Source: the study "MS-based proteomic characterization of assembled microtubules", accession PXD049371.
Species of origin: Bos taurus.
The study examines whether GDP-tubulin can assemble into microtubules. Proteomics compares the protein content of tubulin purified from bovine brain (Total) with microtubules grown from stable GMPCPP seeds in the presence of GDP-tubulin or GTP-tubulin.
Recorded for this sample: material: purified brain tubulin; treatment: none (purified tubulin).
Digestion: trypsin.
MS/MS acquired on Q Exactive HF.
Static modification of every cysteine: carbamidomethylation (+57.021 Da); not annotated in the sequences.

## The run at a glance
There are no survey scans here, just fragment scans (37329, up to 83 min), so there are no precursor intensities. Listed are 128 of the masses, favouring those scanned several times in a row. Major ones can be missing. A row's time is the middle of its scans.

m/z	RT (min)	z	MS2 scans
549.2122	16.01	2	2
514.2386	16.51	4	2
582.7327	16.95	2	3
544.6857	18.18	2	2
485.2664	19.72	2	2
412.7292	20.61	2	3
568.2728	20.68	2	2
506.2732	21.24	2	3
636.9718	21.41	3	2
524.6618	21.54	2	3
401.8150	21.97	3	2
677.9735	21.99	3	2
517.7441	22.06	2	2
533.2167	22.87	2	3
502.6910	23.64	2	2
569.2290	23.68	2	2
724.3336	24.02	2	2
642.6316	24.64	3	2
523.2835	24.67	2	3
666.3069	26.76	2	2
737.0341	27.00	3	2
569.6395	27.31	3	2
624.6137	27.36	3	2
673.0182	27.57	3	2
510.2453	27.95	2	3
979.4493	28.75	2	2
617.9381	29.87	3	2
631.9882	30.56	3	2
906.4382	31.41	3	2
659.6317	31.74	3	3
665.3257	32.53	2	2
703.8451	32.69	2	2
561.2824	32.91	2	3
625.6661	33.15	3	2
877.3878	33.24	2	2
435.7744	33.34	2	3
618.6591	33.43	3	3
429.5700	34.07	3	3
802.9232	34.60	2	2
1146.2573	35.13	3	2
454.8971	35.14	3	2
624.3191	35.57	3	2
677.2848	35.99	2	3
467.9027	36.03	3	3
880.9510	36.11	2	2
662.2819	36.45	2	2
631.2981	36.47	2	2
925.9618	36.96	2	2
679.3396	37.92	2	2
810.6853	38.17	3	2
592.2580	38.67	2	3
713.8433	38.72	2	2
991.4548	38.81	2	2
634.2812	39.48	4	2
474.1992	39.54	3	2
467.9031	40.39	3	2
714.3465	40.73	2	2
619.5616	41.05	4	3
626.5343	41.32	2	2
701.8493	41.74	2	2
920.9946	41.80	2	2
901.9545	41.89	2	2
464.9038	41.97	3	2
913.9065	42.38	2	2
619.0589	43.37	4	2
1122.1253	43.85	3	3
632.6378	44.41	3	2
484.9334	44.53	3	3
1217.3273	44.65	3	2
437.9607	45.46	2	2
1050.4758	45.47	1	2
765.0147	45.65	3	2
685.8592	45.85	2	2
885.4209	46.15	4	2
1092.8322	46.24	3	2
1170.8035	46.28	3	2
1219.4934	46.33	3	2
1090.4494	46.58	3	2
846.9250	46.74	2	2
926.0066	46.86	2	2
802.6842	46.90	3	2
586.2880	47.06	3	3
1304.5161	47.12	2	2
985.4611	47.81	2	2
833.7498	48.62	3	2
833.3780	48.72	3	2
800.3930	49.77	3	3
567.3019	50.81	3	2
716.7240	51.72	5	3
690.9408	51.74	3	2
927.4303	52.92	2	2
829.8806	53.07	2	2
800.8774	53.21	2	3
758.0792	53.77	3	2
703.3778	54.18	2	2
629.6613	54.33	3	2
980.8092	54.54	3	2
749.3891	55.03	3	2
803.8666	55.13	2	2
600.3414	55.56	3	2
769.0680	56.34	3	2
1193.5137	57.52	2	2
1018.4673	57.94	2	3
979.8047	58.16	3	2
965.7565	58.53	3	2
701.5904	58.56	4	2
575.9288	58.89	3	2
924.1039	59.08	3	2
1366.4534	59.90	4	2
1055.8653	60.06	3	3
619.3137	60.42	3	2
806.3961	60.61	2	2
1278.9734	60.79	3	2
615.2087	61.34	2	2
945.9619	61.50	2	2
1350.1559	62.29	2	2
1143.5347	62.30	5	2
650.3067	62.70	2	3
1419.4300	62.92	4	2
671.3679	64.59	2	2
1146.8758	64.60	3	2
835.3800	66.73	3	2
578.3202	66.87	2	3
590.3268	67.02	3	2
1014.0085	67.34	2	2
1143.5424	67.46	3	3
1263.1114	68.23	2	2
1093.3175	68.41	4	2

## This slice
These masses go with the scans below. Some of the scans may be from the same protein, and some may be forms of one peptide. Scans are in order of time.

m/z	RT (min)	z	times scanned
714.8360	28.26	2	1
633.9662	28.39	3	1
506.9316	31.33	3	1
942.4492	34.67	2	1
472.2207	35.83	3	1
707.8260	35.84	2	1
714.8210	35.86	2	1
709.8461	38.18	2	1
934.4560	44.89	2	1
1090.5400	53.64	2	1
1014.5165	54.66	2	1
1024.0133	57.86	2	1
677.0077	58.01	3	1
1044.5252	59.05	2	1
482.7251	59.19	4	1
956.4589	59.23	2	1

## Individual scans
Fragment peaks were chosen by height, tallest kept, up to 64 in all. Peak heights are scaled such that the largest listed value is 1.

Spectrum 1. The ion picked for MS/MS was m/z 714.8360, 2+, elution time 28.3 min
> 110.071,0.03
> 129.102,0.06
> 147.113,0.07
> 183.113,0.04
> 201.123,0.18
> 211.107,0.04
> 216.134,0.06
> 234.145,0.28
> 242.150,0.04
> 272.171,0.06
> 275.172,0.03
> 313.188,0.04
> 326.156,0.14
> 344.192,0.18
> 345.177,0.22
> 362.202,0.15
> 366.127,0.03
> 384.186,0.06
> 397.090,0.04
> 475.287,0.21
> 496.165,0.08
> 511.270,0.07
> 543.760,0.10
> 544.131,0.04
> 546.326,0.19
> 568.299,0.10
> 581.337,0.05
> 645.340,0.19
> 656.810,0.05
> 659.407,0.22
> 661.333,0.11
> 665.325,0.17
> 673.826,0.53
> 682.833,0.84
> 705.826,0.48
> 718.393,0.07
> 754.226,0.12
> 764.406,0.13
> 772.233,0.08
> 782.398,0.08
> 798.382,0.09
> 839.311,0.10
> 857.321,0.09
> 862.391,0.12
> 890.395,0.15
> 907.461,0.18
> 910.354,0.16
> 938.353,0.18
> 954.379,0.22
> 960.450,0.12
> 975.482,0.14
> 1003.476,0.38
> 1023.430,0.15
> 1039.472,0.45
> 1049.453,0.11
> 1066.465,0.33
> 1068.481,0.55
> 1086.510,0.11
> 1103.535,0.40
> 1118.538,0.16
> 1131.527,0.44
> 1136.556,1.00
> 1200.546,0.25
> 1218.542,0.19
Annotation:
y1-H2O	129.102
y1	147.113
a2	201.123
b2-H2O	211.107
y2-H2O	216.134
y2	234.145
internal AIQ	313.188
y3-H2O	344.192
y3-NH3	345.177
y3	362.202
b3	366.127
y4	475.287
y5	546.326
y6	659.407
prec-CH4SO++	682.833
prec-H2O++	705.826
b8	954.379
b9-CH4SO	1003.476
b9-H2O	1049.453
b10-CH4SO	1131.527
y10-CH4SO	1136.556
y10	1200.546
Proposed sequence: EVDEQM[+15.9949]LAIQSK with a sodium ion in place of a proton (+21.982 Da) (unlocalised) (fairly confident)
From: Tubulin beta-3 chain (TUBB3, Q2T9S0)

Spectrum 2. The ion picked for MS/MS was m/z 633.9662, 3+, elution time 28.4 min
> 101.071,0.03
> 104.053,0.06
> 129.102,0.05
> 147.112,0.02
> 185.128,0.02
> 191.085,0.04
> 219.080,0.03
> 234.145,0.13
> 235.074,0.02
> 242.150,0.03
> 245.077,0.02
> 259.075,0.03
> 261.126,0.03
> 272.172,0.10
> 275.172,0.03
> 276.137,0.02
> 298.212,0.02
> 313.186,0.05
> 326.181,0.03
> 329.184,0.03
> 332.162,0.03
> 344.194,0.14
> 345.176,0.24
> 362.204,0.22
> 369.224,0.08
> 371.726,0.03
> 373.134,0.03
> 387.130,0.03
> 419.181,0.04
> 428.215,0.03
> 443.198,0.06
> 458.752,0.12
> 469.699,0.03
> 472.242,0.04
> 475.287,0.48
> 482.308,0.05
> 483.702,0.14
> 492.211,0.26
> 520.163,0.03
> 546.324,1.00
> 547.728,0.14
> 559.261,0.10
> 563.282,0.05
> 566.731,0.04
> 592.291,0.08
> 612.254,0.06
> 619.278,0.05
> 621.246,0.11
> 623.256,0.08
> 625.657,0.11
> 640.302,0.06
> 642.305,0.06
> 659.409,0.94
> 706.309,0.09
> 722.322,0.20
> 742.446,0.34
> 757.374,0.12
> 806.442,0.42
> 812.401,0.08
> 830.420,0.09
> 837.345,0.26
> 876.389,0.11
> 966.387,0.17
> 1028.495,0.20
Against scan 1, this peptide measures about 471.22 Da heavier. Recurring here: that scan's y1, y2, y3, y4, y5 and y6. Moved by the same mass: that scan's b3 to 837.345 (b7 here).
Annotation:
Imm-Q	101.071
Imm-M	104.053
y1-H2O	129.102
y1	147.112
internal LA	185.128
internal SM-CO	191.085
internal SM	219.080
y2	234.145
b2	235.074
internal IQ	242.150
internal DE	245.077
internal M[+15.9949]L	261.126
internal LAI	298.212
internal AIQ	313.186
internal IQS	329.184
internal M[+15.9949]LA	332.162
y3-H2O	344.194
y3-NH3	345.176
y3	362.204
internal DEQ	373.134
b7++	419.181
y8-H2O++	458.752
internal KEVD	472.242
y4	475.287
b8++	483.702
y5	546.324
b9++	547.728
b10++	621.246
b5	623.256
y6	659.409
b6	722.322
y7-CH4SO	742.446
y7	806.442
b7	837.345
b8	966.387
Proposed sequence: M[+15.9949]SMKEVDEQM[+15.9949]LAIQSK (tentative); alternatively MSM[+15.9949]KEVDEQM[+15.9949]LAIQSK (tentative)
The doubt is over which residue is modified.
From: Tubulin beta-3 chain (TUBB3, Q2T9S0)

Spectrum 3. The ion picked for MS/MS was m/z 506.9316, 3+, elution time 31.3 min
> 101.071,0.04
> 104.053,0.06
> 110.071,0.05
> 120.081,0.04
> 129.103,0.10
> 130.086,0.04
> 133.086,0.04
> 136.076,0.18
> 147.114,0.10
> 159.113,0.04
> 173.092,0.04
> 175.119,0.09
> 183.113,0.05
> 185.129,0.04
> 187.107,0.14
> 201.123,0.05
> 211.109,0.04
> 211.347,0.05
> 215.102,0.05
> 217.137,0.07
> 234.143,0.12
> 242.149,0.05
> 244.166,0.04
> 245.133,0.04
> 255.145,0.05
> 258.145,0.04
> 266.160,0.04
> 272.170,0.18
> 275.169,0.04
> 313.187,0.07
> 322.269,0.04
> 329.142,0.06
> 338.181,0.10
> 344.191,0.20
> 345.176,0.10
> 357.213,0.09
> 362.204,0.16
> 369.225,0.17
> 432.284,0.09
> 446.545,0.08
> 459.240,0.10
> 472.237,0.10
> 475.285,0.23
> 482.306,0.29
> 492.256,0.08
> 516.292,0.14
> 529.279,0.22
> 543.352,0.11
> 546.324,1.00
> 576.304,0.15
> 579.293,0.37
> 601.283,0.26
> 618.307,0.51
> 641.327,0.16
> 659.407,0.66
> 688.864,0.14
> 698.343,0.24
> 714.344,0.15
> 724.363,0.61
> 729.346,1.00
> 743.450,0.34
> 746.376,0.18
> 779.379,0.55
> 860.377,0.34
Compared with scan 1, the neutral mass is about 90.12 Da heavier. Recurring here: that scan's y1, y2, y3, y4, y5 and y6.
Annotation:
Imm-Q	101.071
Imm-M	104.053
y1-H2O	129.103
y1-NH3	130.086
y1	147.114
y3-NH3++	173.092
internal LA	185.129
internal VD-CO	187.107
internal VD	215.102
internal ML-CO	217.137
y2	234.143
internal IQ	242.149
internal ML	245.133
b2	258.145
internal AIQ	313.187
y3-H2O	344.191
y3-NH3	345.176
b3	357.213
y3	362.204
b4	472.237
y4	475.285
y5	546.324
b10++	579.293
b5	601.283
y6	659.407
b6	729.346
b7	860.377
Proposed sequence: KEVDEQMLAIQSK (confident)
From: Tubulin beta-3 chain (TUBB3, Q2T9S0)

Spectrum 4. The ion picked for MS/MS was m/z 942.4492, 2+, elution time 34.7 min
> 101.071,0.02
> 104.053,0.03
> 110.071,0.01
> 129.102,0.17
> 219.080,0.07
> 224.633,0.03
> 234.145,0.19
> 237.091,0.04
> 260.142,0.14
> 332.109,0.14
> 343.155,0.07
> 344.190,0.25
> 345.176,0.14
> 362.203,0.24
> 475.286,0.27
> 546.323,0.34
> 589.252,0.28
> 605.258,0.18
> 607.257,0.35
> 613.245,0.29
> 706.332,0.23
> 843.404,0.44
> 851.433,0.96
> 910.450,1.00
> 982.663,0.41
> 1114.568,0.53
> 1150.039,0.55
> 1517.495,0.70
Against scan 3, the neutral mass is about 365.11 Da heavier. Shared peaks include that scan's y2, y3, y4 and y5.
Annotation:
Imm-Q	101.071
Imm-M	104.053
y1-H2O	129.102
b2	219.080
y2	234.145
b3-H2O	332.109
y3-H2O	344.190
y3-NH3	345.176
y3	362.203
y4	475.286
y5	546.323
b5-H2O	589.252
b5	607.257
b10++	613.245
b6	706.332
prec-CH4SO++	910.450
y10-CH4SO	1114.568
Proposed sequence: MSMKEVDEQM[+15.9949]LAIQSK (confident)
From: Tubulin beta-3 chain (TUBB3, Q2T9S0)

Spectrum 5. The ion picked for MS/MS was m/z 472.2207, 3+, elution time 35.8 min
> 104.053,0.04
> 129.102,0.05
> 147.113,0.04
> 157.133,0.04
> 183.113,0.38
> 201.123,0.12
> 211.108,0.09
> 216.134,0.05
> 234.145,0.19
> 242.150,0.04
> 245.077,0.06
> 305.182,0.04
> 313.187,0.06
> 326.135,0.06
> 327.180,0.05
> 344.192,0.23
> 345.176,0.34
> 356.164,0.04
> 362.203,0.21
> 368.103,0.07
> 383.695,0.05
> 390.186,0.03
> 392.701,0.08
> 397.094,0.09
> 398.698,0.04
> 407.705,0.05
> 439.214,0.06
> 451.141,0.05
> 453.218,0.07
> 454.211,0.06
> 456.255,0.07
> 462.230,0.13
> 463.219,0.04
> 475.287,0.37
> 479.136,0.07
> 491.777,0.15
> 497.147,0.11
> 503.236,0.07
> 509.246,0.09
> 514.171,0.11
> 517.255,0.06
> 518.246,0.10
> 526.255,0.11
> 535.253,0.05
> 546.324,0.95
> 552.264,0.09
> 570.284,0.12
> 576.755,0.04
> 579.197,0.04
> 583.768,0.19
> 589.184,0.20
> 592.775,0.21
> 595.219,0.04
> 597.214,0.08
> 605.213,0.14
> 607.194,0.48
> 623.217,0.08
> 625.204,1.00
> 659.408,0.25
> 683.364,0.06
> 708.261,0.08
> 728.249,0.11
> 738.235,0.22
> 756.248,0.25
Compared with scan 3, the neutral mass is about 104.13 Da lighter. The peaks in common include scan 3's y1, y2, y3, y4, y5 and y6. Shifted by that mass: that scan's b4 to 368.103 (b3 here), b5 to 497.147 (b4 here), b6 to 625.204 (b5 here), b7 to 756.248 (b6 here).
Annotation:
Imm-M	104.053
y1-H2O	129.102
y1	147.113
a2	201.123
b2-H2O	211.108
y2-H2O	216.134
y2	234.145
internal IQ	242.150
internal AIQ	313.187
y3-H2O	344.192
y3-NH3	345.176
y3	362.203
b3	368.103
internal D[+23.9581]EQ	397.094
y4	475.287
b4-H2O	479.136
b4	497.147
y5	546.324
b5-H2O	607.194
b5	625.204
y6	659.408
a6	728.249
b6-H2O	738.235
b6	756.248
Proposed sequence: EVDEQMLAIQSK and an aluminium ion in place of three protons (+23.958 Da), position not fixed by the fragments (fairly confident)
From: Tubulin beta-3 chain (TUBB3, Q2T9S0)

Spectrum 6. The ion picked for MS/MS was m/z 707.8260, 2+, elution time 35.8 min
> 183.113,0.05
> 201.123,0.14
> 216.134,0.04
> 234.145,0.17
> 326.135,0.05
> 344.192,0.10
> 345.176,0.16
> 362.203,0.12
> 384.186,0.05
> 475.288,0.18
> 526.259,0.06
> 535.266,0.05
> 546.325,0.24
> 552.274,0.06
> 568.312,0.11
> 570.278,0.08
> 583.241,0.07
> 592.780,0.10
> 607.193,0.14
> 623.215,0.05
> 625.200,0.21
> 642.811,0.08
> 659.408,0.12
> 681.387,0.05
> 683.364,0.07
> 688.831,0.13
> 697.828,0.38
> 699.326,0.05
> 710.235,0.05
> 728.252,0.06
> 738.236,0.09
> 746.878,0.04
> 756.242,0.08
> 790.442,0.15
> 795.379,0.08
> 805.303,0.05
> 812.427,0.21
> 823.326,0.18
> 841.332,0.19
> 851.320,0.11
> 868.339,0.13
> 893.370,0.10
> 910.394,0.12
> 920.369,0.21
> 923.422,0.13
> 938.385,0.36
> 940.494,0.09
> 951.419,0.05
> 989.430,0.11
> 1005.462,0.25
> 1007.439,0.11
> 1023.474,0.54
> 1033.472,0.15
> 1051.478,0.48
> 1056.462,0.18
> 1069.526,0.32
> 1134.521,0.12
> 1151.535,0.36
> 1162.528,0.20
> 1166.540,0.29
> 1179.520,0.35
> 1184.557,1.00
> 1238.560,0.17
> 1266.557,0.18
Same neutral mass as scan 5, at another charge and at about the same time. Recurring here: that scan's b5, b6, y2, y3, y4, y5 and y6.
Annotation:
a2	201.123
y2-H2O	216.134
y2	234.145
y3-H2O	344.192
y3-NH3	345.176
y3	362.203
y4	475.288
y5	546.325
b5-H2O	607.193
b5	625.200
y6	659.408
a6	728.252
b6-H2O	738.236
b6	756.242
y7	790.442
b7-H2O	851.320
Proposed sequence: EVDEQMLAIQSK plus an aluminium ion in place of three protons (+23.958 Da), site not determined (fairly confident)
From: Tubulin beta-3 chain (TUBB3, Q2T9S0)

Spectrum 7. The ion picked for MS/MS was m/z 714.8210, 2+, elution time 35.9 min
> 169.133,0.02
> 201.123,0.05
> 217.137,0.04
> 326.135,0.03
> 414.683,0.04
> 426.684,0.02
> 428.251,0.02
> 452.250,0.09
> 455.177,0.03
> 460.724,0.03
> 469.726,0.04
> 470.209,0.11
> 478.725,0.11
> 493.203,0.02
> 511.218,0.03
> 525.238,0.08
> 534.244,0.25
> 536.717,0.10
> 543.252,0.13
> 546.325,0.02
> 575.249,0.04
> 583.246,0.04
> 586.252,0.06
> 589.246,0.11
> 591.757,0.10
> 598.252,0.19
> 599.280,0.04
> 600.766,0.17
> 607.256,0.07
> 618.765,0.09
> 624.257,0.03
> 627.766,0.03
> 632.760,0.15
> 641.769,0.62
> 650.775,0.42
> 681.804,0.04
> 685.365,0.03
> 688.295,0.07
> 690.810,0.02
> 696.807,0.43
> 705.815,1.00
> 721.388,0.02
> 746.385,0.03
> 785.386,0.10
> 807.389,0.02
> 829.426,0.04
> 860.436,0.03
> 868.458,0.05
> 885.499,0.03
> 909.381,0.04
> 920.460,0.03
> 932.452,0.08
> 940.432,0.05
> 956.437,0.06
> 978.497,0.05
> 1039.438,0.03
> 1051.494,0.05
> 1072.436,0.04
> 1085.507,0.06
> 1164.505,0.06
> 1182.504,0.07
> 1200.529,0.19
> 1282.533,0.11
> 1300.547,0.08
Annotation: none
Proposed sequence: no reliable match

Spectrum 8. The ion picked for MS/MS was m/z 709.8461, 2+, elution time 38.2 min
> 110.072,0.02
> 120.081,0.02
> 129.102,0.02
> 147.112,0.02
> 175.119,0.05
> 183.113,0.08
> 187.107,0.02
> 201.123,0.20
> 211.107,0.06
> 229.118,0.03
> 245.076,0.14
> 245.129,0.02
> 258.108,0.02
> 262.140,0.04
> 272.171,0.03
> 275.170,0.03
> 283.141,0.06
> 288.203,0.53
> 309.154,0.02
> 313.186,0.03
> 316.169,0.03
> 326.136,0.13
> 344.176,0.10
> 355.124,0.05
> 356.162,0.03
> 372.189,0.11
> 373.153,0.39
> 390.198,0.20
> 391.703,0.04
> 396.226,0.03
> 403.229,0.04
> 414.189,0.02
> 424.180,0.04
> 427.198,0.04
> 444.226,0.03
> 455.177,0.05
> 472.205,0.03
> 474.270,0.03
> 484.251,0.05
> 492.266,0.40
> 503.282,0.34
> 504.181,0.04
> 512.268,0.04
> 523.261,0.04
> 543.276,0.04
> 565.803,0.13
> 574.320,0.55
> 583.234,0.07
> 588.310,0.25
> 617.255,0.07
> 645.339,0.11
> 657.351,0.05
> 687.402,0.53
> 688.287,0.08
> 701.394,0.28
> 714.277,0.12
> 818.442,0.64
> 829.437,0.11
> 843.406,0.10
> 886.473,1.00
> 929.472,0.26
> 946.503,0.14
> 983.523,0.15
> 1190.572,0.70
Annotation:
y1-H2O	129.102
y1	147.112
a2	201.123
b2-H2O	211.107
b2	229.118
internal DE	245.076
internal EQ	258.108
y2	262.140
internal AIQ	313.186
internal MLA	316.169
b3-H2O	326.136
y3-H2O	372.189
y3	390.198
internal QMLA	444.226
b4-H2O	455.177
internal VDEQ	472.205
y4	503.282
y5	574.320
b5-H2O	583.234
y6	687.402
b6-H2O	714.277
y7	818.442
y8-NH3	929.472
y8	946.503
y10	1190.572
Proposed sequence: EVDEQMLAIQS[+27.9949]K (fairly confident)
From: Tubulin beta-3 chain (TUBB3, Q2T9S0)

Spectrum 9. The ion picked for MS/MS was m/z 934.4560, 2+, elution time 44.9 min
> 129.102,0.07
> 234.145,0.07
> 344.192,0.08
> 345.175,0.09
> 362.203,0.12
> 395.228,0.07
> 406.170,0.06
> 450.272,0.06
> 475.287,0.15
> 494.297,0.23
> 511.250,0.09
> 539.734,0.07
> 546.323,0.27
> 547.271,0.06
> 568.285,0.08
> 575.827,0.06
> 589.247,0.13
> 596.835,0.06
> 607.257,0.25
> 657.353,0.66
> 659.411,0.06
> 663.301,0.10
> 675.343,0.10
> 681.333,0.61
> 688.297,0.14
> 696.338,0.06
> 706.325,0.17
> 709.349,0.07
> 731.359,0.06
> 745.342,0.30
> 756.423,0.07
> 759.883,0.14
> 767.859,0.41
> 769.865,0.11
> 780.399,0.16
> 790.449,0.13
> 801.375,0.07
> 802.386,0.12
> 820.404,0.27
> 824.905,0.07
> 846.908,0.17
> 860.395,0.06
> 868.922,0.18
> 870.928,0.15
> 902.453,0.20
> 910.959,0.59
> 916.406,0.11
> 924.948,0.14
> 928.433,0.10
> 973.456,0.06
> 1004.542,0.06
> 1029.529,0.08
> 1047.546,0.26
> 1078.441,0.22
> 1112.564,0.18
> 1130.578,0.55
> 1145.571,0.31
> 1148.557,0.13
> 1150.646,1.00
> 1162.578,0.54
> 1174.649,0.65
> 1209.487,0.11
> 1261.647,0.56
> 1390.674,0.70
Relative to scan 4, the neutral mass is about 15.99 Da lighter. The peaks in common include scan 4's b5, b6, y2, y3, y4 and y5.
Annotation:
y1-H2O	129.102
y2	234.145
y3-H2O	344.192
y3-NH3	345.175
y3	362.203
y4	475.287
b9++	539.734
y5	546.323
b5-H2O	589.247
b5	607.257
y6	659.411
b12-H2O++	688.297
b6	706.325
b13-NH3++	745.342
y13++	759.883
y7	790.449
y15++	868.922
y9-H2O	1029.529
y9	1047.546
b9	1078.441
y10	1162.578
b10	1209.487
y11	1261.647
y12	1390.674
Proposed sequence: MSMKEVDEQMLAIQSK (confident)
From: Tubulin beta-3 chain (TUBB3, Q2T9S0)

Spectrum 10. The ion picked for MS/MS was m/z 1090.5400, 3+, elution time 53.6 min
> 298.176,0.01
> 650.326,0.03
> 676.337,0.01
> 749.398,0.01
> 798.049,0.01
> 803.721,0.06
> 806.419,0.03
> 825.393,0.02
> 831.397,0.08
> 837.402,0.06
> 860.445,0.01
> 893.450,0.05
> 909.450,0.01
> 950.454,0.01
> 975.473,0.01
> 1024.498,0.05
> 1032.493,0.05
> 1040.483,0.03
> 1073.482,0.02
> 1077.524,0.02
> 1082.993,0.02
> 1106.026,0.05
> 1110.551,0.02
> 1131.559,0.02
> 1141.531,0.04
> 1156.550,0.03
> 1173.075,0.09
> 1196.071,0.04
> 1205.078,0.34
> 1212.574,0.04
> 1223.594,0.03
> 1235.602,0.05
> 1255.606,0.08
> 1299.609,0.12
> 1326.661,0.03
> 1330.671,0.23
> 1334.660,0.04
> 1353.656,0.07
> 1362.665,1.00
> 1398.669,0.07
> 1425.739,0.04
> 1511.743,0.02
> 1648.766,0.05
Annotation:
b8-NH3	825.393
b23-H2O++	1131.559
b25-H2O++	1223.594
b13	1255.606
b14-H2O	1334.660
Proposed sequence: PATTPAM[+15.9949]RPSSAAPTSAPQTRSVSPRSEVCR (tentative); alternatively GFSTASATTP[+15.9949]ATSRSRFSSASVTHSPAGSGGLGR (doubtful)

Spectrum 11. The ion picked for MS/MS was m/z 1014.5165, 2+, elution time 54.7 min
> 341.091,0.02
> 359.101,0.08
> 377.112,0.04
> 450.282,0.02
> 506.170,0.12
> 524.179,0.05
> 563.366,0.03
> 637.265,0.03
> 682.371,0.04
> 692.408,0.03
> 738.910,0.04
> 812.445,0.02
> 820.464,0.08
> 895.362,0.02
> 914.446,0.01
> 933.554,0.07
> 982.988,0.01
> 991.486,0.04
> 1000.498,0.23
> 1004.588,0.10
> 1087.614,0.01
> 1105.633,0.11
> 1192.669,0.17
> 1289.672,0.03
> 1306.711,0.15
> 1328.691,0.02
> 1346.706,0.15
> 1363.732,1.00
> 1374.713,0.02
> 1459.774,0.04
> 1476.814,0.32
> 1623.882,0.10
Annotation:
y3	450.282
y4	563.366
y12++	682.371
y5	692.408
y13++	738.910
y14++	812.445
y6	820.464
y7	933.554
y8	1004.588
y9	1105.633
y10	1192.669
y11-NH3	1289.672
y11	1306.711
y12-NH3	1346.706
y12	1363.732
y13	1476.814
y14	1623.882
Proposed sequence: M[+15.9949]S[-18.0106]STFIGNSTAIQELFKR (doubtful); alternatively M[+15.9949]SS[-18.0106]TFIGNSTAIQELFKR (doubtful); alternatively M[+15.9949]SST[-18.0106]FIGNSTAIQELFKR (doubtful)
The doubt is over which residue is modified.
From: Tubulin beta-3 chain (TUBB3, Q2T9S0)

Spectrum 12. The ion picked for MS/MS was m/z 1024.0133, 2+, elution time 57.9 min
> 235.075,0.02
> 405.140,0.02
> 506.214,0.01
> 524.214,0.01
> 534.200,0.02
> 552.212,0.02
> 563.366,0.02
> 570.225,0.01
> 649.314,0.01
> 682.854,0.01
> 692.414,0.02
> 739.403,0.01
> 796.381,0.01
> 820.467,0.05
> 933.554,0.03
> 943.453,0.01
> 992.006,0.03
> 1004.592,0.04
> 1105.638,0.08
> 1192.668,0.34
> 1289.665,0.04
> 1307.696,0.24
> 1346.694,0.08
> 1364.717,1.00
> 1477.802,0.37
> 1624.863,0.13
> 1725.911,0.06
Annotation:
b2	235.075
b4-H2O	405.140
b5-H2O	552.212
y4	563.366
b5	570.225
y5	692.414
y13++	739.403
y6	820.467
y7	933.554
prec-CH4SO++	992.006
y8	1004.592
y9	1105.638
y10	1192.668
y11	1307.696
y12	1364.717
y13	1477.802
y14	1624.863
y15	1725.911
Proposed sequence: M[+15.9949]SSTFIGN[+0.9840]STAIQELFKR (confident)
From: Tubulin beta-3 chain (TUBB3, Q2T9S0)

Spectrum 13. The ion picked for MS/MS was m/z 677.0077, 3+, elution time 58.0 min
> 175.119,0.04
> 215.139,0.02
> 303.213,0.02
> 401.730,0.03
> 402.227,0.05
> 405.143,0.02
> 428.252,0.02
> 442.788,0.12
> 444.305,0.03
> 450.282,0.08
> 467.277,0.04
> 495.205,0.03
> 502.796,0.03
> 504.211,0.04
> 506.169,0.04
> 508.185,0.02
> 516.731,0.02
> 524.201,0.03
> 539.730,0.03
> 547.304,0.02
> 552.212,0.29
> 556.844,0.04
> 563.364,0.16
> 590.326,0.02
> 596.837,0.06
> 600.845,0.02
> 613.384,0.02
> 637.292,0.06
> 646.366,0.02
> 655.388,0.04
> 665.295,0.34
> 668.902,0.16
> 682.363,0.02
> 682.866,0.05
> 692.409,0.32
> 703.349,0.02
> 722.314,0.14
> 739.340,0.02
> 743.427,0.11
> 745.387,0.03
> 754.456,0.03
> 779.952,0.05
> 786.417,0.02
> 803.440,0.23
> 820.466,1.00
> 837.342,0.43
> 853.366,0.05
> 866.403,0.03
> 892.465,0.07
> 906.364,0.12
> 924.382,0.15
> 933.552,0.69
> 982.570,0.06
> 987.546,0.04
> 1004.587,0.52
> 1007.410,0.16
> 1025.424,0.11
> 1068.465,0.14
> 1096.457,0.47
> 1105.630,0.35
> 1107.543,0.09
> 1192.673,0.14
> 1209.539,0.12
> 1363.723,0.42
Annotation: none
Proposed sequence: no reliable match

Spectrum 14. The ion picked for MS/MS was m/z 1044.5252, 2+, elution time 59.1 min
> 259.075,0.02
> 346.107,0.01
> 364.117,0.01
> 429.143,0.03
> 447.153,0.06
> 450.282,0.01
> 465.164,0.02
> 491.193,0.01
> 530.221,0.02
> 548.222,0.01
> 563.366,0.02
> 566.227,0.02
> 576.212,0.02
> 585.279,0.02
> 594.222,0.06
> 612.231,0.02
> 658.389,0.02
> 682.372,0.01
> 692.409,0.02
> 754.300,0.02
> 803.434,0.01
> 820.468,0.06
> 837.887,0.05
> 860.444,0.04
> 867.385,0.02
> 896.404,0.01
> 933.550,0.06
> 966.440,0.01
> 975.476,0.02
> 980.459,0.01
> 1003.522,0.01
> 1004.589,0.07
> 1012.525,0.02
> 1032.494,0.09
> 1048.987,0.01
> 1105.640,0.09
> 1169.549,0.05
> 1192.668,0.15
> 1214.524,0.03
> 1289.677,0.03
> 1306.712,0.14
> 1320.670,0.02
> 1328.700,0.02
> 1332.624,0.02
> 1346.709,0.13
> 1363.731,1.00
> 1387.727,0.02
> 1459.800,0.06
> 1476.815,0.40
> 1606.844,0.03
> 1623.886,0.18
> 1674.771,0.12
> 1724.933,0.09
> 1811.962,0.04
Relative to scan 12, the neutral mass is about 41.02 Da heavier. The peaks in common include that scan's y4, y5, y6, y7, y8, y9 and y10.
Annotation:
b2-H2O	259.075
b3-H2O	346.107
b3	364.117
b4-H2O	447.153
y3	450.282
b4	465.164
y4	563.366
b5-H2O	594.222
b5	612.231
y12++	682.372
y5	692.409
y6-NH3	803.434
y6	820.468
y7	933.550
y8	1004.589
prec-CH4SO++	1012.525
y9	1105.640
y10	1192.668
y11-NH3	1289.677
y11	1306.712
y12-NH3	1346.709
y12	1363.731
y13-NH3	1459.800
y13	1476.815
y14-NH3	1606.844
y14	1623.886
y15	1724.933
y16	1811.962
Proposed sequence: [+42.0106]-M[+15.9949]SSTFIGNSTAIQELFKR (fairly confident)
From: Tubulin beta-3 chain (TUBB3, Q2T9S0)

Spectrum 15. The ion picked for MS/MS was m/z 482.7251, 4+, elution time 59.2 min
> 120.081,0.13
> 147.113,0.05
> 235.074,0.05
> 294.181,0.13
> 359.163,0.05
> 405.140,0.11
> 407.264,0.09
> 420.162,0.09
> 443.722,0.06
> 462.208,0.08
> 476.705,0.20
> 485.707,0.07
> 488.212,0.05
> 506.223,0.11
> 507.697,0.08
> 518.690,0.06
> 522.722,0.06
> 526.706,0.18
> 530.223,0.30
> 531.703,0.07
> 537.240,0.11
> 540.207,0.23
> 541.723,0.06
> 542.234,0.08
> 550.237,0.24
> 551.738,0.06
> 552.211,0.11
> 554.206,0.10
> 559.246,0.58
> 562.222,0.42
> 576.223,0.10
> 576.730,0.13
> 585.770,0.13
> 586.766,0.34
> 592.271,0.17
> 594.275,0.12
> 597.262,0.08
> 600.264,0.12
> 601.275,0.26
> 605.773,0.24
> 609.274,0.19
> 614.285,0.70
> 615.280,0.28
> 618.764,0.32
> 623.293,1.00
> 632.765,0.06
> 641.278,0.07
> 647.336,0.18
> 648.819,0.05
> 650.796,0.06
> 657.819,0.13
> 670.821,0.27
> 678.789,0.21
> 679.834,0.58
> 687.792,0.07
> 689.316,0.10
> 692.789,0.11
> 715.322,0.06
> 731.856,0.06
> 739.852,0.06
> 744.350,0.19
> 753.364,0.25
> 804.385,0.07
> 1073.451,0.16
Annotation:
Imm-F	120.081
y1	147.113
b2	235.074
y2	294.181
b4-H2O	405.140
y3	407.264
y7++	443.722
b5-CH4SO	506.223
b5-H2O	552.211
y10-H2O++	585.770
y11-H2O++	614.285
y11++	623.293
y12++	679.834
y13++	753.364
Proposed sequence: M[+15.9949]SSTFIGNSTAIQELFK and a calcium ion in place of two protons (+37.947 Da), position not fixed by the fragments (fairly confident)
From: Tubulin beta-3 chain (TUBB3, Q2T9S0)

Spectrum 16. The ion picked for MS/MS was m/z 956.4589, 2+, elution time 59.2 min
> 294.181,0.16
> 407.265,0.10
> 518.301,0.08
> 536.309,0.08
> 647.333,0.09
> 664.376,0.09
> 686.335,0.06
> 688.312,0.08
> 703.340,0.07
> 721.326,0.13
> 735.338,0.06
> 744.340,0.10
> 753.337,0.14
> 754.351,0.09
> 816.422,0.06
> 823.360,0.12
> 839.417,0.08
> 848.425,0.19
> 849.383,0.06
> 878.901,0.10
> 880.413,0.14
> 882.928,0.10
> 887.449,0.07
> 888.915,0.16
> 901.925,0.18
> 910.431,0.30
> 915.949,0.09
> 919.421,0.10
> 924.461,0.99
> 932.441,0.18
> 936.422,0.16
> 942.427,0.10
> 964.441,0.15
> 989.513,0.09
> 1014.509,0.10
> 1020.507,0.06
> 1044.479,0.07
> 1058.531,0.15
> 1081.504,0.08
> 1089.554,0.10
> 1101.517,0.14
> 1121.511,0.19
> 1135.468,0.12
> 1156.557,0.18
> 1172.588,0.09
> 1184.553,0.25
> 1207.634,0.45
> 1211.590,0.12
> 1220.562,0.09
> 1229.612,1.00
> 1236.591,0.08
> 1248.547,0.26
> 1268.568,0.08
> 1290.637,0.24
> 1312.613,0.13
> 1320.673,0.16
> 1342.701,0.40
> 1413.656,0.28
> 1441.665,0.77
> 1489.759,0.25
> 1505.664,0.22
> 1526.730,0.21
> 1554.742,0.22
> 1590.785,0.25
Annotation: none
Proposed sequence: no reliable match

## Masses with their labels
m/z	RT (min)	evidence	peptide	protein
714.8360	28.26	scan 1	EVDEQM[+15.9949]LAIQSK with a sodium ion in place of a proton (+21.982 Da); the site is not settled	TUBB3
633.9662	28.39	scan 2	M[+15.9949]SMKEVDEQM[+15.9949]LAIQSK (site uncertain)	TUBB3
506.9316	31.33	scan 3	KEVDEQMLAIQSK	TUBB3
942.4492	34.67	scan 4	MSMKEVDEQM[+15.9949]LAIQSK	TUBB3
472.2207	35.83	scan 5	EVDEQMLAIQSK + an aluminium ion in place of three protons (+23.958 Da) (site open)	TUBB3
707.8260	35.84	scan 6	EVDEQMLAIQSK and an aluminium ion in place of three protons (+23.958 Da), position not fixed by the fragments	TUBB3
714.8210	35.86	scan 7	unassigned	-
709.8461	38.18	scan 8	EVDEQMLAIQS[+27.9949]K	TUBB3
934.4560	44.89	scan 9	MSMKEVDEQMLAIQSK	TUBB3
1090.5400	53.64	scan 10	PATTPAM[+15.9949]RPSSAAPTSAPQTRSVSPRSEVCR (only a guess)	-
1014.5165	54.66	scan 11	M[+15.9949]S[-18.0106]STFIGNSTAIQELFKR (site uncertain)	TUBB3
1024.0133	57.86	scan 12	M[+15.9949]SSTFIGN[+0.9840]STAIQELFKR	TUBB3
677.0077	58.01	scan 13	unassigned	-
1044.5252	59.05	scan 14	[+42.0106]-M[+15.9949]SSTFIGNSTAIQELFKR	TUBB3
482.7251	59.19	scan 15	M[+15.9949]SSTFIGNSTAIQELFK with a calcium ion in place of two protons (+37.947 Da) (unlocalised)	TUBB3
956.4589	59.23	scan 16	unassigned	-

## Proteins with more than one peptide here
- Scans 1, 2, 3, 4, 5, 6, 8, 9, 11, 12, 14 and 15: 5 peptides of Tubulin beta-3 chain (TUBB3, Q2T9S0). These scans cover residues 321-336 and 363-380 of its 450 residues.